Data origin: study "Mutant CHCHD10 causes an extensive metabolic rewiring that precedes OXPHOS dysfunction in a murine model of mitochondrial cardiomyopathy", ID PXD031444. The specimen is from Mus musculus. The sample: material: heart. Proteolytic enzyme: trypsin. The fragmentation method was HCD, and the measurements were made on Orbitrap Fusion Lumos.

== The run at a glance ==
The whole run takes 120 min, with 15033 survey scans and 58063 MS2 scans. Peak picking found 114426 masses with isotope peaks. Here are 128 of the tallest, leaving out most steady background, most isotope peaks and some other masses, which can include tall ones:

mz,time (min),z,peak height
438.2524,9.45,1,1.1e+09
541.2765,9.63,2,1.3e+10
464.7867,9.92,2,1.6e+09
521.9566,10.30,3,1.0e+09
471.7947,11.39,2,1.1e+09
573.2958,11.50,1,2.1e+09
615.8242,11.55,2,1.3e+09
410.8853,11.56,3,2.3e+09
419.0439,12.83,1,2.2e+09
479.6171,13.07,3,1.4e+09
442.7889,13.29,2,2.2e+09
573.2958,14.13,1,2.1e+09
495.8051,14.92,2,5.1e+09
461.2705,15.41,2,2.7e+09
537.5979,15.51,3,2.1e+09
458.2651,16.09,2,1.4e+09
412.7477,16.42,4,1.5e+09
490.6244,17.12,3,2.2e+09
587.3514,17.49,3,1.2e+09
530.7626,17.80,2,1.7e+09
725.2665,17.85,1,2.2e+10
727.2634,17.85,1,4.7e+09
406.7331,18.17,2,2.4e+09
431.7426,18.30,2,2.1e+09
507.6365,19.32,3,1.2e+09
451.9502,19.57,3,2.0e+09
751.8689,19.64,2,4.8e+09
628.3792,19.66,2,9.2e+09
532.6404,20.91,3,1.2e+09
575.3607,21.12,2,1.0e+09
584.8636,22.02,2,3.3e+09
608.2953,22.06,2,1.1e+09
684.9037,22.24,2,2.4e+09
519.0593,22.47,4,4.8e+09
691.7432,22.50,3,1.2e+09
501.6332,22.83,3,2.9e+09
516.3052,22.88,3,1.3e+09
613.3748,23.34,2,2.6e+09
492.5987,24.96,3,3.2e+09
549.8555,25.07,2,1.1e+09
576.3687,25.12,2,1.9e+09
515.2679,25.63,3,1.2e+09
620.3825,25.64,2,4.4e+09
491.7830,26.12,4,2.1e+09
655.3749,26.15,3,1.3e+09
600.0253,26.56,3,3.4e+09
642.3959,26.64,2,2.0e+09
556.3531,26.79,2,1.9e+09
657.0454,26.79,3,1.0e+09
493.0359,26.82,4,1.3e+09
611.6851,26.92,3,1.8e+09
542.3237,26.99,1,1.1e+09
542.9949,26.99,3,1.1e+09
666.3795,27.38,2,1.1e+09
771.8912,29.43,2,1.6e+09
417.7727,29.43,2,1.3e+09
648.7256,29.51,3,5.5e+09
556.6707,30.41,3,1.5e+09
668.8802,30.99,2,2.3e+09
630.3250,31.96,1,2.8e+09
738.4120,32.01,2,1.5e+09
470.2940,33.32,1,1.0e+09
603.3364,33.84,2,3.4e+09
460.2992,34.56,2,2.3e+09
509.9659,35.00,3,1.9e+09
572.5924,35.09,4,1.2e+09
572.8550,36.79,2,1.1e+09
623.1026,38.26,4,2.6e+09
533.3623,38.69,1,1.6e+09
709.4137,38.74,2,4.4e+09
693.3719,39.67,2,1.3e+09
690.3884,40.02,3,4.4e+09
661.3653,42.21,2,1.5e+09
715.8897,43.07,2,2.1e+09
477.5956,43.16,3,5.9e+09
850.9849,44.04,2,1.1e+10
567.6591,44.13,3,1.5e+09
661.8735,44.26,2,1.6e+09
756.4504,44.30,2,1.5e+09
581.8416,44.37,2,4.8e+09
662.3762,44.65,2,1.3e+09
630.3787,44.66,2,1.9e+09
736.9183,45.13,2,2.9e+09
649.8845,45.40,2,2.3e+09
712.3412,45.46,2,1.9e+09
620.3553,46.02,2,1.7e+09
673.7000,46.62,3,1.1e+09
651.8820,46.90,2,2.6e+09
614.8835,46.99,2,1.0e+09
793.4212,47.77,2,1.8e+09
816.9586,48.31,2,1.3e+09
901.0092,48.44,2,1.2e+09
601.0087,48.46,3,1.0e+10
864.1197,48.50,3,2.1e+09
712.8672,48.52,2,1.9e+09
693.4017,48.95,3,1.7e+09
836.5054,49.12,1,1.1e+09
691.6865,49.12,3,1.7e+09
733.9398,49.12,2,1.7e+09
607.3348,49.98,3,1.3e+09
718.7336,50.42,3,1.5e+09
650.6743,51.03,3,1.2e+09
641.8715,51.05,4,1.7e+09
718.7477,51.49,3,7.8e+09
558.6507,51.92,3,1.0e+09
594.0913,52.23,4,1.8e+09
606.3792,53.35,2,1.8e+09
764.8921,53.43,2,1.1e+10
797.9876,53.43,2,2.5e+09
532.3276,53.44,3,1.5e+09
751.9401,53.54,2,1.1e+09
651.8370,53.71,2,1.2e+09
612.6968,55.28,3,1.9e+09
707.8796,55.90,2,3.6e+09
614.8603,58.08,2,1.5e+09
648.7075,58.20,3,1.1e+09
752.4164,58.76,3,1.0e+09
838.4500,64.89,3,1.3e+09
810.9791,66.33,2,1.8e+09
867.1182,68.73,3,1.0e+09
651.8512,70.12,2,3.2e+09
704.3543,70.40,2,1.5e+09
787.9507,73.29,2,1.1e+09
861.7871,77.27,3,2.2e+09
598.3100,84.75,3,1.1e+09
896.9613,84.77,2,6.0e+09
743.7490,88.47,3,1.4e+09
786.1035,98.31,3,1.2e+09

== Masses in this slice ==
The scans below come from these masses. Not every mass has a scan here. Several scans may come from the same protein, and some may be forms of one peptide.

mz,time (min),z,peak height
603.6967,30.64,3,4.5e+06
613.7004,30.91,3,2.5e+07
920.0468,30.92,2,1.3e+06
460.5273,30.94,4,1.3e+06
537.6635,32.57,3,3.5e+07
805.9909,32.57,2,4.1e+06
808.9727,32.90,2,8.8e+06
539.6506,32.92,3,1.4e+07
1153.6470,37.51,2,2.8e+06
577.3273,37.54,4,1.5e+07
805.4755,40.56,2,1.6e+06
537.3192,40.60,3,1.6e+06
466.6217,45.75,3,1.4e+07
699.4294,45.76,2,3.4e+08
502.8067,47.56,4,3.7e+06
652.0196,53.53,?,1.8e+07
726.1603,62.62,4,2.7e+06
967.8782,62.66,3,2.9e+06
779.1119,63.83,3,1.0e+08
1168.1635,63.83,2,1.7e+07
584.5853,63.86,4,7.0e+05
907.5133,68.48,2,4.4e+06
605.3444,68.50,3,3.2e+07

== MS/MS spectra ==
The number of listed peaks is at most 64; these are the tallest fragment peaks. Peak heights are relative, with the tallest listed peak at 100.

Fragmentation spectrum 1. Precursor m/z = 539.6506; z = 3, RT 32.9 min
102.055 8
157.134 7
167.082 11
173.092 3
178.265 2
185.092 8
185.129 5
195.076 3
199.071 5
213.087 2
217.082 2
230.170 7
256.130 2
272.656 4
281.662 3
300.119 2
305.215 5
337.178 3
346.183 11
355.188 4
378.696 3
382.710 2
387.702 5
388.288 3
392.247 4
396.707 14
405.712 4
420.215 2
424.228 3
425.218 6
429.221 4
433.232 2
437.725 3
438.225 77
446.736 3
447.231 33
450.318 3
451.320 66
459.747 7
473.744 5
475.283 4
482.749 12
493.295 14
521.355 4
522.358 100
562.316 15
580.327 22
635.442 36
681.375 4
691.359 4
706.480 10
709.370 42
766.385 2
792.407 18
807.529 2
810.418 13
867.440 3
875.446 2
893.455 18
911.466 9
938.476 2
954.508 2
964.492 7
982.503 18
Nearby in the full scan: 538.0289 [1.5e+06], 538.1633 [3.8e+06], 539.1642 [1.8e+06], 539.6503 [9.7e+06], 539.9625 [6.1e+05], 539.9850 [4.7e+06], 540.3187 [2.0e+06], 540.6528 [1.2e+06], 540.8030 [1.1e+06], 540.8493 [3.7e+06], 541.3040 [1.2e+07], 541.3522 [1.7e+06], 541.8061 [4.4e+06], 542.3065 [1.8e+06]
Matches:
#1 [TMTpro]-STSETTALAK[TMTpro], probability 99%
Peaks accounted for: 102.055 imm(E), 157.134 int. AL-CO, 173.092 int. TA, 185.129 int. AL, 199.071 int. SE-H2O, 217.082 int. SE, 305.215 cleaved tag, 392.247 b1+, 451.320 y1+, 475.283 b2-H2O+, 493.295 b2+, 522.358 y2+, 562.316 b3-H2O+, 580.327 b3+, 635.442 y3+, 681.375 a4+, 691.359 b4-H2O+, 706.480 y4+, 709.370 b4+, 792.407 b5-H2O+, 807.529 y5+, 810.418 b5+, 893.455 b6-H2O+, 911.466 b6+, 954.508 a7+, 964.492 b7-H2O+, 982.503 b7+

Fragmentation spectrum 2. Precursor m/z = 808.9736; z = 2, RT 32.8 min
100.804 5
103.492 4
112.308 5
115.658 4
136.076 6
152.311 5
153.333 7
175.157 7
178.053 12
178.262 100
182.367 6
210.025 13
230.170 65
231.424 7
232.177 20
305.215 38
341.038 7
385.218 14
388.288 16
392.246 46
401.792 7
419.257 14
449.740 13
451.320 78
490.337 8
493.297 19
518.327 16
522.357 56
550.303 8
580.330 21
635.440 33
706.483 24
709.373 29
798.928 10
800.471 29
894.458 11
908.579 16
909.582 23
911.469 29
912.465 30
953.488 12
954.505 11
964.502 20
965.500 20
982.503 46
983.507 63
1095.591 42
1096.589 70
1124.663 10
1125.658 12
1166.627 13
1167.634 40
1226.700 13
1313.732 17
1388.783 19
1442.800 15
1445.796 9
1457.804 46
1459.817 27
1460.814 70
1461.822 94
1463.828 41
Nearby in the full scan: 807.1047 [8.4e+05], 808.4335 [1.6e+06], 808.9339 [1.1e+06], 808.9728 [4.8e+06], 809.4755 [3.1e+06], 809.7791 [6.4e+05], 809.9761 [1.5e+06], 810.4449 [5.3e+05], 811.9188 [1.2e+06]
The same neutral mass as scan 1, at another charge and at about the same time. Shared peaks include scan 1's b3+, b4+, b6+, b7+, y1+, y2+, y3+ and y4+.
Matches:
#1 [TMTpro]-STSETTALAK[TMTpro], probability 99%
Peaks accounted for: 305.215 cleaved tag, 392.246 b1+, 451.320 y1+, 493.297 b2+, 522.357 y2+, 580.330 b3+, 635.440 y3+, 706.483 y4+, 709.373 b4+, 800.471 p-NH3++, 908.579 y6+, 911.469 b6+, 912.465 b6+ 13C, 954.505 a7+, 964.502 b7-H2O+, 965.500 b7-H2O+ 13C, 982.503 b7+, 1095.591 b8+, 1124.663 y8+, 1125.658 y8+ 13C, 1166.627 b9+

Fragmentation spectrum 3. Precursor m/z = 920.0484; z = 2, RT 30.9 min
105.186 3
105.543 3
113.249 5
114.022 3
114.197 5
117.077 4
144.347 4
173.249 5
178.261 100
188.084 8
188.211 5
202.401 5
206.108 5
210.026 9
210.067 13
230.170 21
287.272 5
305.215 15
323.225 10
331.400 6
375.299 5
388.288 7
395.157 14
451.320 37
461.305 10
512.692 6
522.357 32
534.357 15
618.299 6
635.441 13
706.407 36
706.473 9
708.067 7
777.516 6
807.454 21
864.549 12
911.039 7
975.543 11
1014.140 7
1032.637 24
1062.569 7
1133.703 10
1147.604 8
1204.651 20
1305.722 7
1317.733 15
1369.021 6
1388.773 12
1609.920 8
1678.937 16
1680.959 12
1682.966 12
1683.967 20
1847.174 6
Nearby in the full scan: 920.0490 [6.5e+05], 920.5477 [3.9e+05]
Matches:
#1 TK[TMTpro]GDTPASAALAK[TMTpro], probability 99%
Peaks accounted for: 305.215 cleaved tag, 451.320 y1+, 522.357 y2+, 534.357 b2+, 635.441 y3+, 706.407 b4+, 706.473 y4+, 777.516 y5+, 807.454 b5+, 864.549 y6+, 911.039 p-H2O++, 975.543 b7+, 1032.637 y8+, 1062.569 b8+, 1204.651 b10+, 1305.722 y11+, 1317.733 b11+, 1388.773 b12+

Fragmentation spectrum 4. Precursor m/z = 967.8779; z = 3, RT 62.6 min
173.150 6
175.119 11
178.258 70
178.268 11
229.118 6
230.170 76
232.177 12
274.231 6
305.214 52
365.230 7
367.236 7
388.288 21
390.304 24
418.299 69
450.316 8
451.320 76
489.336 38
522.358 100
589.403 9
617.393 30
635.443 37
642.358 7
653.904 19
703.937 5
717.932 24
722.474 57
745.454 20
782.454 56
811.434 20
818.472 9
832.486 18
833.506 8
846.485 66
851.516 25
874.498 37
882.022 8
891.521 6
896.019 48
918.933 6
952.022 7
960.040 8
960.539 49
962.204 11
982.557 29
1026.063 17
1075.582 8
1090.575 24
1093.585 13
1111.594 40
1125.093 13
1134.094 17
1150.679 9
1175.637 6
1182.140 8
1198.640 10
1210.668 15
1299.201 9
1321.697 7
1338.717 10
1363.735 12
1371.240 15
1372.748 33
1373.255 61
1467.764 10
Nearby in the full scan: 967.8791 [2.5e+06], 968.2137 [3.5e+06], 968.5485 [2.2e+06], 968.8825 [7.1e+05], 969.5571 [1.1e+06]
Matches:
#1 [TMTpro]-LAQQEK[TMTpro]QEQVEMESLAK[TMTpro], probability 99%
Peaks accounted for: 229.118 int. VE, 305.214 cleaved tag, 390.304 a1+, 418.299 b1+, 451.320 y1+, 489.336 b2+, 522.358 y2+, 589.403 a3+, 617.393 b3+, 635.443 y3+, 653.904 b6++, 717.932 b7++, 722.474 y4+, 745.454 b4+, 782.454 b8++, 818.472 int. QQEK[TMTpro], 833.506 y5-H2O+, 846.485 b9++, 851.516 y5+, 874.498 b5+, 896.019 b10++, 952.022 b11-NH3++, 960.539 b11++, 962.204 p-NH3+++, 982.557 y6+, 1026.063 b12++, 1090.575 b13++, 1093.585 y7-H2O+, 1111.594 y7+, 1125.093 b14-H2O++, 1134.094 b14++, 1198.640 y15-NH3++, 1210.668 y8+, 1321.697 y9-NH3+, 1338.717 y9+, 1467.764 y10+

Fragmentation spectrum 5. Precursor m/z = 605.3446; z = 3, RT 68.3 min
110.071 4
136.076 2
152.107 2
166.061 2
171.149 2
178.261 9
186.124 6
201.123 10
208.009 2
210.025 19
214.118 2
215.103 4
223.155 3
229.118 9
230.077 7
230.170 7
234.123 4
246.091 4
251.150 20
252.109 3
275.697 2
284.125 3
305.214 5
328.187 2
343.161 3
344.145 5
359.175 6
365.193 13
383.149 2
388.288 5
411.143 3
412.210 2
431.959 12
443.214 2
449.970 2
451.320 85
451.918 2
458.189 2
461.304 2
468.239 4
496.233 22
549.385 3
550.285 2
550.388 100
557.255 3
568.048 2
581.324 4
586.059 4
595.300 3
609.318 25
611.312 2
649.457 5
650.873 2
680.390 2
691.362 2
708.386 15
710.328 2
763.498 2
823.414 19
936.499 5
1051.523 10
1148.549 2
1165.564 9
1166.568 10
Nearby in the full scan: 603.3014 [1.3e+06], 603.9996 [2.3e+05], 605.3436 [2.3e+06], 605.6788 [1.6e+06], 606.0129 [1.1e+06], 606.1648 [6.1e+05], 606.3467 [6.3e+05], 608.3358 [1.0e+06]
Matches:
#1 LHNMIVDLDNVVK[TMTpro], probability 99%
Peaks accounted for: 110.071 imm(H), 186.124 int. NV-CO, 201.123 int. DL-CO, 214.118 int. NV, 215.103 int. VD, 223.155 a2+, 229.118 int. DL, 230.077 int. DN, 246.091 int. NM, 251.150 b2+, 252.109 int. HN, 275.697 y2++, 305.214 cleaved tag, 328.187 int. IVD, 343.161 int. LDN, 344.145 int. DLD, 359.175 int. NMI, 365.193 b3+, 383.149 int. HNM, 412.210 b7++, 443.214 int. VDLD, 451.320 y1+, 458.189 int. DLDN, 468.239 a4+, 496.233 b4+, 550.388 y2+, 581.324 a5+, 609.318 b5+, 649.457 y3+, 680.390 a6+, 691.362 b6-NH3+, 708.386 b6+, 763.498 y4+, 823.414 b7+, 936.499 b8+, 1051.523 b9+, 1148.549 b10-NH3+, 1165.564 b10+, 1166.568 b10+ 13C

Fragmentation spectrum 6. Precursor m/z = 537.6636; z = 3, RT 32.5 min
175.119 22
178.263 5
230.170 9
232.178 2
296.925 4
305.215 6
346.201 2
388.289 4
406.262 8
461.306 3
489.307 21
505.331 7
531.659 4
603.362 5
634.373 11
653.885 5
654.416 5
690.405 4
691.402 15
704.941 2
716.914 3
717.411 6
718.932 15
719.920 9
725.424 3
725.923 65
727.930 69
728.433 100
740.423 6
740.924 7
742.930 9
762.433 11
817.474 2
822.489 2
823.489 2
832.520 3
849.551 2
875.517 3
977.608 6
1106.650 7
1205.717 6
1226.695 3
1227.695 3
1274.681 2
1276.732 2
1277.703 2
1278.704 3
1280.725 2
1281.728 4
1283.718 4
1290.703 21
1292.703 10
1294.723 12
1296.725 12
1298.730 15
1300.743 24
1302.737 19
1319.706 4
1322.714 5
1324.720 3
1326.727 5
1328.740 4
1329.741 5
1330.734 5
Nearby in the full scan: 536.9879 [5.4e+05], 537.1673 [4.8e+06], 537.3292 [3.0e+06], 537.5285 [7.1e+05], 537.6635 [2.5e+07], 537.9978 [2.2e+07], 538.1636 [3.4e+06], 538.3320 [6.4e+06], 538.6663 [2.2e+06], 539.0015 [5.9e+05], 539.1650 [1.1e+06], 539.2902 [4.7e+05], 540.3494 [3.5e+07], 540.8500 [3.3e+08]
Matches:
#1 [TMTpro]-TVEGALK[TMTpro]ER, probability 99%
Peaks accounted for: 175.119 y1+, 305.215 cleaved tag, 406.262 b1+, 489.307 y6++, 505.331 b2+, 531.659 p-H2O+++, 603.362 y8++, 634.373 b3+, 654.416 b7++, 691.402 b4+, 718.932 b8++, 762.433 b5+, 832.520 y4-NH3+, 849.551 y4+, 875.517 b6+, 977.608 y6+, 1106.650 y7+, 1205.717 y8+

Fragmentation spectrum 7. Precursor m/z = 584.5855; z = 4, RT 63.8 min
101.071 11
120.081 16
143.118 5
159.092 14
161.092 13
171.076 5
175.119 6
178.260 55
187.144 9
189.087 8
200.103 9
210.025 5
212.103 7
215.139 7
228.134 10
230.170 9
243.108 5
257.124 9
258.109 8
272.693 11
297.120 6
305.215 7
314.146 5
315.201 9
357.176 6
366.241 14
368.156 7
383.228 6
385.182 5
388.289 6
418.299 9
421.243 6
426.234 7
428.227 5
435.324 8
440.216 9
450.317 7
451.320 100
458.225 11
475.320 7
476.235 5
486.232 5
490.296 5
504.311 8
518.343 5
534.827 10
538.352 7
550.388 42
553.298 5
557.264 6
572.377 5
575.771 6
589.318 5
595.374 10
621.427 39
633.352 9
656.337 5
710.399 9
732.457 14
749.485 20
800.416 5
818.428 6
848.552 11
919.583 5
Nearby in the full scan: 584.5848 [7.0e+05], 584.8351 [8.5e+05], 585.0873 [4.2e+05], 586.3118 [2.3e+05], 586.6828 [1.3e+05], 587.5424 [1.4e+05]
Matches:
#1 TSSVTLQTITAQNAAVQAVK[TMTpro], probability 99%
Peaks accounted for: 101.071 imm(Q), 161.092 a2+, 171.076 b2-H2O+, 187.144 int. TL-CO, 189.087 b2+, 200.103 int. AQ, 215.139 int. TL, 228.134 int. VQ, 243.108 int. QN, 257.124 int. NAA, 258.109 b3-H2O+, 305.215 cleaved tag, 314.146 int. AQN, 357.176 b4-H2O+, 385.182 int. AQNA, 451.320 y1+, 458.225 b5-H2O+, 476.235 b5+, 550.388 y2+, 589.318 b6+, 621.427 y3+, 732.457 y4-NH3+, 749.485 y4+, 800.416 b8-H2O+, 818.428 b8+, 848.552 y5+, 919.583 y6+

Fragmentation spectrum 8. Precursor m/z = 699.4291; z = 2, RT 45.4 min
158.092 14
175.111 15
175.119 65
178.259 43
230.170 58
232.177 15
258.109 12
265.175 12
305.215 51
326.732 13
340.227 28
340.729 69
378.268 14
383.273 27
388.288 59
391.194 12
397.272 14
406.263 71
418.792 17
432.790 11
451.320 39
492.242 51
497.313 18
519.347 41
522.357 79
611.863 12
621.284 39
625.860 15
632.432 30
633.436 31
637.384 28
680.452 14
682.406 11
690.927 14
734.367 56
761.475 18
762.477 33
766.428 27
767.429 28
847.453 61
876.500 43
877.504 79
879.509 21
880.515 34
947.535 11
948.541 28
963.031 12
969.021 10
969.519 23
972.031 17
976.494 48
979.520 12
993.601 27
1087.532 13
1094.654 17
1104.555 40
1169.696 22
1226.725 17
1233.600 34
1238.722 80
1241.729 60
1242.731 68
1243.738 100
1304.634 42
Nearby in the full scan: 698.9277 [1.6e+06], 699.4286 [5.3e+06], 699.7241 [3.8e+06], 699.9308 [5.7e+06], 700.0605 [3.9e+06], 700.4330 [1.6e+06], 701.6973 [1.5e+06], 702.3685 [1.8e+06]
Matches:
#1 [TMTpro]-TIIEDAK[TMTpro], probability 99%
Peaks accounted for: 305.215 cleaved tag, 378.268 a1+, 406.263 b1+, 451.320 y1+, 519.347 b2+, 522.357 y2+, 632.432 b3+, 637.384 y3+, 761.475 b4+, 766.428 y4+, 876.500 b5+, 879.509 y5+, 947.535 b6+

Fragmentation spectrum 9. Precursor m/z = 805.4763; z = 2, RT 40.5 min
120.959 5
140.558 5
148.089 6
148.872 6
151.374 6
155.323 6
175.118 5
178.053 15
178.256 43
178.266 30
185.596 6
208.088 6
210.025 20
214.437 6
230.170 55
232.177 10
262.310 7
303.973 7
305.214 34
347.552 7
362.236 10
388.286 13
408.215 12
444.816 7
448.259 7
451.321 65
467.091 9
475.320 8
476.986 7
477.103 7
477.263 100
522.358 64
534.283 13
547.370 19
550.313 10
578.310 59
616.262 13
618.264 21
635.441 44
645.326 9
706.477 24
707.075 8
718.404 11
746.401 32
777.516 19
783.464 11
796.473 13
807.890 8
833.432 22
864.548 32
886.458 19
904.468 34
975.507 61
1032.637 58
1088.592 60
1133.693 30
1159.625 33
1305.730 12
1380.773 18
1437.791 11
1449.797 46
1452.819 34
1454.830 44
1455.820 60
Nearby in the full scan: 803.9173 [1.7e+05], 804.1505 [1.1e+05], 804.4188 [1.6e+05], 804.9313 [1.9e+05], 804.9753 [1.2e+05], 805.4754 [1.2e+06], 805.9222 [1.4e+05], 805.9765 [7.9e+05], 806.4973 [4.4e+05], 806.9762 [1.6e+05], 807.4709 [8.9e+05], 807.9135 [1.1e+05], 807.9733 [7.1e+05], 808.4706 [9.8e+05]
Compared with scan 3, this peptide measures about 229.14 Da lighter. Shared peaks include that scan's y1+, y2+, y3+, y4+, y5+, y6+ and y8+. Moved by the same mass: scan 3's b4+ to 477.263 (b2+ here), b5+ to 578.310 (b3+ here), b7+ to 746.401 (b5+ here), b8+ to 833.432 (b6+ here), b10+ to 975.507 (b8+ here).
Matches:
#1 [TMTpro]-GDTPASAALAK[TMTpro], probability 99%
Peaks accounted for: 305.214 cleaved tag, 362.236 b1+, 451.321 y1+, 477.263 b2+, 522.358 y2+, 550.313 a3+, 578.310 b3+, 635.441 y3+, 706.477 y4+, 718.404 a5+, 746.401 b5+, 777.516 y5+, 796.473 p-H2O++, 833.432 b6+, 864.548 y6+, 886.458 b7-H2O+, 904.468 b7+, 975.507 b8+, 1032.637 y8+, 1088.592 b9+, 1133.693 y9+, 1159.625 b10+

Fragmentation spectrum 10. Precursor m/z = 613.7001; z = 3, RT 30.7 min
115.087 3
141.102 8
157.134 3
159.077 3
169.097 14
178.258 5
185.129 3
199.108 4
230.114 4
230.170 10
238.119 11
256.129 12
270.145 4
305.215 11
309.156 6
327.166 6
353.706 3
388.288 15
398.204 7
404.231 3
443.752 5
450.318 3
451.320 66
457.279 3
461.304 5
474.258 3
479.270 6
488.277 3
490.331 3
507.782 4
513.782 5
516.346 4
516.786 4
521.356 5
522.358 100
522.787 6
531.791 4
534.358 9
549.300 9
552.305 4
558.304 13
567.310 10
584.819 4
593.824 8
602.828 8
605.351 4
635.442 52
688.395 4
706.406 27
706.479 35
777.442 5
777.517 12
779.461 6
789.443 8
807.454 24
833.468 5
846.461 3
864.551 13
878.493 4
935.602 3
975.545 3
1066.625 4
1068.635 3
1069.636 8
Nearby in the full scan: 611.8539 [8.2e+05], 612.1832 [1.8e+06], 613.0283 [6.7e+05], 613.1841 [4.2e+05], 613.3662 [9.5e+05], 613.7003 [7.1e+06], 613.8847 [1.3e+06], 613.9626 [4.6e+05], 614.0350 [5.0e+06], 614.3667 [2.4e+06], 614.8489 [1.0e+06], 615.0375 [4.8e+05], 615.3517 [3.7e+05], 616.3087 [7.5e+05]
The same neutral mass as scan 3, in a different charge state and at about the same time. Shared peaks include scan 3's b5+, b7+, y1+, y2+, y3+, y4+, y5+ and y6+.
Matches:
#1 TK[TMTpro]GDTPASAALAK[TMTpro], probability 99%
Peaks accounted for: 141.102 int. PA-CO, 157.134 int. AL-CO, 159.077 int. AS, 169.097 int. PA, 185.129 int. AL, 199.108 int. TP, 230.114 int. ASA, 238.119 int. PAS-H2O, 256.129 int. PAS, 270.145 int. TPA, 305.215 cleaved tag, 327.166 int. PASA, 353.706 b4++, 398.204 int. PASAA, 404.231 b5++, 443.752 b6-H2O++, 451.320 y1+, 479.270 b7-H2O++, 488.277 b7++, 490.331 int. K[TMTpro]G, 516.346 b2-H2O+, 522.358 y2+, 522.787 b8-H2O++, 531.791 b8++, 534.358 b2+, 558.304 b9-H2O++, 567.310 b9++, 593.824 b10-H2O++, 602.828 b10++, 635.442 y3+, 688.395 b4-H2O+, 706.406 b4+, 706.479 y4+, 777.517 y5+, 779.461 a5+, 789.443 b5-H2O+, 807.454 b5+, 864.551 y6+, 975.545 b7+

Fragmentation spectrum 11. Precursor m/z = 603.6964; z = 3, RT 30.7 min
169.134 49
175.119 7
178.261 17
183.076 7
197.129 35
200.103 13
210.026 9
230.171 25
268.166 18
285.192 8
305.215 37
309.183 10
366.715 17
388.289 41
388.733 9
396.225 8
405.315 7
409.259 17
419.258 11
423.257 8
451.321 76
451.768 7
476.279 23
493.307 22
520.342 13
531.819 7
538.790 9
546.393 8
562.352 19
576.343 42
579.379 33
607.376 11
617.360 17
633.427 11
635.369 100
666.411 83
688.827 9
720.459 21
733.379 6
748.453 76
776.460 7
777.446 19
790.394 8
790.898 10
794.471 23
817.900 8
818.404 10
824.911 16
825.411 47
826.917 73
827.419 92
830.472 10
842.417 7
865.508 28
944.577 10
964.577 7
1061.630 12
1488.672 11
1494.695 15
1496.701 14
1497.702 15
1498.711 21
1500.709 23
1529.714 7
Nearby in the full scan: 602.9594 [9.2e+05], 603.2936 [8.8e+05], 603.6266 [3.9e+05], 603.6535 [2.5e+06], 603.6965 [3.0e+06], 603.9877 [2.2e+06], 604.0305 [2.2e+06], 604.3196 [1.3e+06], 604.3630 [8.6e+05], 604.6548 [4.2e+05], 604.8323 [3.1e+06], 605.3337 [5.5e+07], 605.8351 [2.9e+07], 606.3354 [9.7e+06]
Matches:
#1 DSK[TMTpro]LPVAQSQK[TMTpro], probability 99%
Peaks accounted for: 268.166 int. PVA, 305.215 cleaved tag, 309.183 b3-H2O++, 388.733 y4-H2O++, 396.225 int. PVAQ, 423.257 b5++, 451.321 y1+, 562.352 y2-NH3+, 579.379 y2+, 607.376 a3+, 617.360 b3-H2O+, 633.427 int. SK[TMTpro]L, 635.369 b3+, 666.411 y3+, 720.459 a4+, 748.453 b4+, 776.460 y4-H2O+, 777.446 y4-NH3+, 794.471 y4+, 865.508 y5+, 944.577 b6+, 964.577 y6+, 1061.630 y7+

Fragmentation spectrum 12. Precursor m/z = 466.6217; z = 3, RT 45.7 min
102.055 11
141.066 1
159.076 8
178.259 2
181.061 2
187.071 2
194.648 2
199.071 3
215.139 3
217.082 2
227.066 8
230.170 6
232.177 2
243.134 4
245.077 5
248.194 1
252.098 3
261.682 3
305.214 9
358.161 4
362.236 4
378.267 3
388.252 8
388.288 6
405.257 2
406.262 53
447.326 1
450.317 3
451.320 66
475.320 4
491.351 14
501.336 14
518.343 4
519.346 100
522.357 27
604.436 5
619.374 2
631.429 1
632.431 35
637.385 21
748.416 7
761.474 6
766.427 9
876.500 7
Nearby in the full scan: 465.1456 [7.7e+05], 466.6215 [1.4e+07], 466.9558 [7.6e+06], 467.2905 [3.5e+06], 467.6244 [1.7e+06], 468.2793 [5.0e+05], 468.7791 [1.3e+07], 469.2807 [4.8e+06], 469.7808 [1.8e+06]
The same neutral mass as scan 8, in a different charge state and at about the same time. The peaks in common include scan 8's b2+, b3+, b4+, b5+, y1+, y2+, y3+ and y4+.
Matches:
#1 [TMTpro]-TIIEDAK[TMTpro], probability 99%
Peaks accounted for: 102.055 imm(E), 159.076 int. DA-CO, 187.071 int. DA, 215.139 int. IE-CO, 217.082 int. ED-CO, 227.066 int. ED-H2O, 243.134 int. IE, 245.077 int. ED, 261.682 y2++, 305.214 cleaved tag, 358.161 int. IED, 378.267 a1+, 406.262 b1+, 451.320 y1+, 491.351 a2+, 501.336 b2-H2O+, 519.346 b2+, 522.357 y2+, 604.436 a3+, 619.374 y3-H2O+, 632.431 b3+, 637.385 y3+, 748.416 y4-H2O+, 761.474 b4+, 766.427 y4+, 876.500 b5+

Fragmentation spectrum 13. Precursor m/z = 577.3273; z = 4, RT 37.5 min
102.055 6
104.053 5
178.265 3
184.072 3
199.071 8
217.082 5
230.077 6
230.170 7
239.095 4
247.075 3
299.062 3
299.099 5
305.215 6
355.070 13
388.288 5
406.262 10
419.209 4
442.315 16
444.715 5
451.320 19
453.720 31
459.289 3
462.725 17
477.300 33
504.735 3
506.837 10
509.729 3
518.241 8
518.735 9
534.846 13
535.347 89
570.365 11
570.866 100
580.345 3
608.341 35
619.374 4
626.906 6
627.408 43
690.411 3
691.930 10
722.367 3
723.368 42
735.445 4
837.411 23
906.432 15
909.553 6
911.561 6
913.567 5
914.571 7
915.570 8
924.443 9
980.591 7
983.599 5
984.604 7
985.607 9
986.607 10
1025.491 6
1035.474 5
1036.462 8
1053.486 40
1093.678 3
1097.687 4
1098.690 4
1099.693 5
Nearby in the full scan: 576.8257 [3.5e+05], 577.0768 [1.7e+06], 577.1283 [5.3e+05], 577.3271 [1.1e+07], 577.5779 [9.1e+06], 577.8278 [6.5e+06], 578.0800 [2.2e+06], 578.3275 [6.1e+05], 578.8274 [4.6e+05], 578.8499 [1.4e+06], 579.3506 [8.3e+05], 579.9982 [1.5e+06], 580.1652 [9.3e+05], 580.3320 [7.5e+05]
Matches:
#1 [TMTpro]-TAMDNSEIAGEK[TMTpro]K[TMTpro], probability 99%
Peaks accounted for: 102.055 imm(E), 104.053 imm(M), 199.071 int. SE-H2O, 217.082 int. SE, 230.077 int. DN, 247.075 int. MD, 305.215 cleaved tag, 406.262 b1+, 442.315 y2++, 451.320 y1+, 459.289 b2-H2O+, 477.300 b2+, 506.837 y3++, 535.347 y4++, 570.866 y5++, 580.345 a3+, 608.341 b3+, 619.374 int. GEK[TMTpro], 627.408 y6++, 690.411 int. AGEK[TMTpro], 691.930 y7++, 723.368 b4+, 735.445 y8++, 837.411 b5+, 906.432 b6-H2O+, 924.443 b6+, 1025.491 a7+, 1035.474 b7-H2O+, 1036.462 b7-NH3+, 1053.486 b7+

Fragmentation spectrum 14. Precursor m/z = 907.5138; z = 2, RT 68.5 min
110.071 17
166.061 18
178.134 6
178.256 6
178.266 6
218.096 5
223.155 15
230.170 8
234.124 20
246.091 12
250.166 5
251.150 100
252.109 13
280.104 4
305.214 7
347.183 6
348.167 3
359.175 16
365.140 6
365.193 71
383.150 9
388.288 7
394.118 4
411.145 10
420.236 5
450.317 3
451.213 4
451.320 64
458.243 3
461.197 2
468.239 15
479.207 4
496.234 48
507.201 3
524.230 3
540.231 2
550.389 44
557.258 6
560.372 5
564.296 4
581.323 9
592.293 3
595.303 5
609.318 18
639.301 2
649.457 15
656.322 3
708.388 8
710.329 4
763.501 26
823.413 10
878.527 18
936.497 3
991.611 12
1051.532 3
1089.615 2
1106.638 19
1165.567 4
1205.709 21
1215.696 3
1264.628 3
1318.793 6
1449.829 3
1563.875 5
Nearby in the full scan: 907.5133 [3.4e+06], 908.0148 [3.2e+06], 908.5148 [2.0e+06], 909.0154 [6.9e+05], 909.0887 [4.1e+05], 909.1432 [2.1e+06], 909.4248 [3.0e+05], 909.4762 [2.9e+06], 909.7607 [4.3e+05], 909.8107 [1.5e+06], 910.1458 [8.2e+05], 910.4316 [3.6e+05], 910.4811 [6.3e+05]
The same neutral mass as scan 5, in a different charge state and at about the same time. Recurring here: scan 5's b7+, b8+, b9+, b10+, y1+, y2+, y3+ and y4+.
Matches:
#1 LHNMIVDLDNVVK[TMTpro], probability 99%
Peaks accounted for: 110.071 imm(H), 218.096 int. NM-CO, 223.155 a2+, 246.091 int. NM, 251.150 b2+, 252.109 int. HN, 305.214 cleaved tag, 347.183 b3-H2O+, 348.167 b3-NH3+, 359.175 int. NMI, 365.193 b3+, 383.150 int. HNM, 451.320 y1+, 458.243 int. NMIV, 468.239 a4+, 479.207 b4-NH3+, 496.234 b4+, 550.389 y2+, 581.323 a5+, 592.293 b5-NH3+, 609.318 b5+, 649.457 y3+, 708.388 b6+, 763.501 y4+, 823.413 b7+, 878.527 y5+, 936.497 b8+, 991.611 y6+, 1051.532 b9+, 1089.615 y7-NH3+, 1106.638 y7+, 1165.567 b10+, 1205.709 y8+, 1264.628 b11+, 1318.793 y9+, 1449.829 y10+, 1563.875 y11+

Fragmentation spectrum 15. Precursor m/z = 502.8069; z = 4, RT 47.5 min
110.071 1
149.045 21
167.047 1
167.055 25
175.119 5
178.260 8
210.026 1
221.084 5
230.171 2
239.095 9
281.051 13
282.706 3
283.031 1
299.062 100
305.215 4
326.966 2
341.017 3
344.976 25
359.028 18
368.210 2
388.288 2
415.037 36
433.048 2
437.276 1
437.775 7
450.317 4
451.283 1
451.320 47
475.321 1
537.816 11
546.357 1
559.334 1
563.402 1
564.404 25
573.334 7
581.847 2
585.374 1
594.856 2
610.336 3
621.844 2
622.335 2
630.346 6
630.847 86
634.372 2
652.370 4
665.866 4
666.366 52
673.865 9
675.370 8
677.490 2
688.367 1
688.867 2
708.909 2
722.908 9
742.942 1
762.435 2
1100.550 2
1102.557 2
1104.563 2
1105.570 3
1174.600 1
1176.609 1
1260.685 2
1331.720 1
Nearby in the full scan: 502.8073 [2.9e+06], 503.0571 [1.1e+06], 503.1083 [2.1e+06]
Matches:
#1 RK[TMTpro]AVDEAADALLK[TMTpro], probability 99%
Peaks accounted for: 282.706 y2++, 305.215 cleaved tag, 437.775 b5++, 451.320 y1+, 537.816 b7++, 564.404 y2+, 573.334 b8++, 621.844 b9-H2O++, 622.335 b9-NH3++, 630.847 b9++, 666.366 b10++, 677.490 y3+, 722.908 b11++, 1260.685 b9+, 1331.720 b10+

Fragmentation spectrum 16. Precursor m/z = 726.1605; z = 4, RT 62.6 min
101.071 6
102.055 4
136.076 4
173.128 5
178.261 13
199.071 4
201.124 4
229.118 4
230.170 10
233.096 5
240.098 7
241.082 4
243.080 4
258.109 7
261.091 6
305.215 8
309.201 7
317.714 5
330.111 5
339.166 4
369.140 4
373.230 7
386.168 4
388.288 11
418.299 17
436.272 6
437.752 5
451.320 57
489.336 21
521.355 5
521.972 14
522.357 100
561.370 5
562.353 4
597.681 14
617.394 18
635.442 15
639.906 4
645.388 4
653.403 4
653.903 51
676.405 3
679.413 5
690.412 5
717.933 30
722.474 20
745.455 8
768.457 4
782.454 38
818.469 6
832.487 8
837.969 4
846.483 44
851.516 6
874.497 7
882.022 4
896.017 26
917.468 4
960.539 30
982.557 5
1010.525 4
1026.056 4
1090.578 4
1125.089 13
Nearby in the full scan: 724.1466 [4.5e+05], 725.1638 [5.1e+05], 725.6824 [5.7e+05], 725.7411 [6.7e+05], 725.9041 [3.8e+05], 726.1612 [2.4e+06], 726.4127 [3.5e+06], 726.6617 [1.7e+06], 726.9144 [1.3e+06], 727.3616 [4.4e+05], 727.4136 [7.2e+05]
The same neutral mass as scan 4, in a different charge state and at about the same time. Recurring here: that scan's b12++, b13++, y1+, y2+, y3+, y4+, y5+ and y6+.
Matches:
#1 [TMTpro]-LAQQEK[TMTpro]QEQVEMESLAK[TMTpro], probability 99%
Peaks accounted for: 101.071 imm(Q), 102.055 imm(E), 173.128 int. SL-CO, 201.124 int. SL, 229.118 int. VE, 233.096 int. EM-CO, 240.098 int. QE-H2O, 243.080 int. EM-H2O, 258.109 int. QE, 261.091 int. EM, 305.215 cleaved tag, 386.168 int. QQE, 418.299 b1+, 451.320 y1+, 489.336 b2+, 522.357 y2+, 561.370 int. K[TMTpro]Q, 562.353 int. EK[TMTpro], 617.394 b3+, 635.442 y3+, 645.388 b6-NH3++, 653.903 b6++, 690.412 int. QEK[TMTpro], 717.933 b7++, 722.474 y4+, 745.455 b4+, 782.454 b8++, 818.469 int. QQEK[TMTpro], 837.969 b9-NH3++, 846.483 b9++, 851.516 y5+, 874.497 b5+, 896.017 b10++, 960.539 b11++, 982.557 y6+, 1026.056 b12++, 1090.578 b13++, 1125.089 b14-H2O++

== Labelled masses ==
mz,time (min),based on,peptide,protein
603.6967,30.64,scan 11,DSK[TMTpro]LPVAQSQK[TMTpro],Immt
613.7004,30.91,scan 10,TK[TMTpro]GDTPASAALAK[TMTpro],a variant or close relative of Immt
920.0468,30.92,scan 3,TK[TMTpro]GDTPASAALAK[TMTpro],a variant or close relative of Immt
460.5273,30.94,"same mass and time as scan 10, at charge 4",TK[TMTpro]GDTPASAALAK[TMTpro],a variant or close relative of Immt
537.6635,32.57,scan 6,[TMTpro]-TVEGALK[TMTpro]ER,Immt
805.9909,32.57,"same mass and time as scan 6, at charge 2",[TMTpro]-TVEGALK[TMTpro]ER,Immt
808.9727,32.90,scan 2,[TMTpro]-STSETTALAK[TMTpro],a variant or close relative of Immt
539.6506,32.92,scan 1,[TMTpro]-STSETTALAK[TMTpro],a variant or close relative of Immt
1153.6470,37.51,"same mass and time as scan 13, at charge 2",[TMTpro]-TAMDNSEIAGEK[TMTpro]K[TMTpro],Immt
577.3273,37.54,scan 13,[TMTpro]-TAMDNSEIAGEK[TMTpro]K[TMTpro],Immt
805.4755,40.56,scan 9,[TMTpro]-GDTPASAALAK[TMTpro],a variant or close relative of Immt
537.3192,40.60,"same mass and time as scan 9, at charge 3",[TMTpro]-GDTPASAALAK[TMTpro],a variant or close relative of Immt
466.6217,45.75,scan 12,[TMTpro]-TIIEDAK[TMTpro],Immt
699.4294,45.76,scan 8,[TMTpro]-TIIEDAK[TMTpro],Immt
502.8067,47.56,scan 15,RK[TMTpro]AVDEAADALLK[TMTpro],Immt
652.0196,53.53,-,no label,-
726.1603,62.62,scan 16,[TMTpro]-LAQQEK[TMTpro]QEQVEMESLAK[TMTpro],Immt
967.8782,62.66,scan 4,[TMTpro]-LAQQEK[TMTpro]QEQVEMESLAK[TMTpro],Immt
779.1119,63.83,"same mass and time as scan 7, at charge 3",TSSVTLQTITAQNAAVQAVK[TMTpro],Immt
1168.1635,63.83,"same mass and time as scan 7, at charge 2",TSSVTLQTITAQNAAVQAVK[TMTpro],Immt
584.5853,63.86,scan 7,TSSVTLQTITAQNAAVQAVK[TMTpro],Immt
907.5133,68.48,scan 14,LHNMIVDLDNVVK[TMTpro],Immt
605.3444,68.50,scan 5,LHNMIVDLDNVVK[TMTpro],Immt

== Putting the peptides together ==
- Scans 1, 2, 3, 4, 5, 6, 7, 8, 9, 10, 11, 12, 13, 14, 15 and 16: 11 peptides of MICOS complex subunit Mic60 (Immt, Q8CAQ8) or of its close relatives.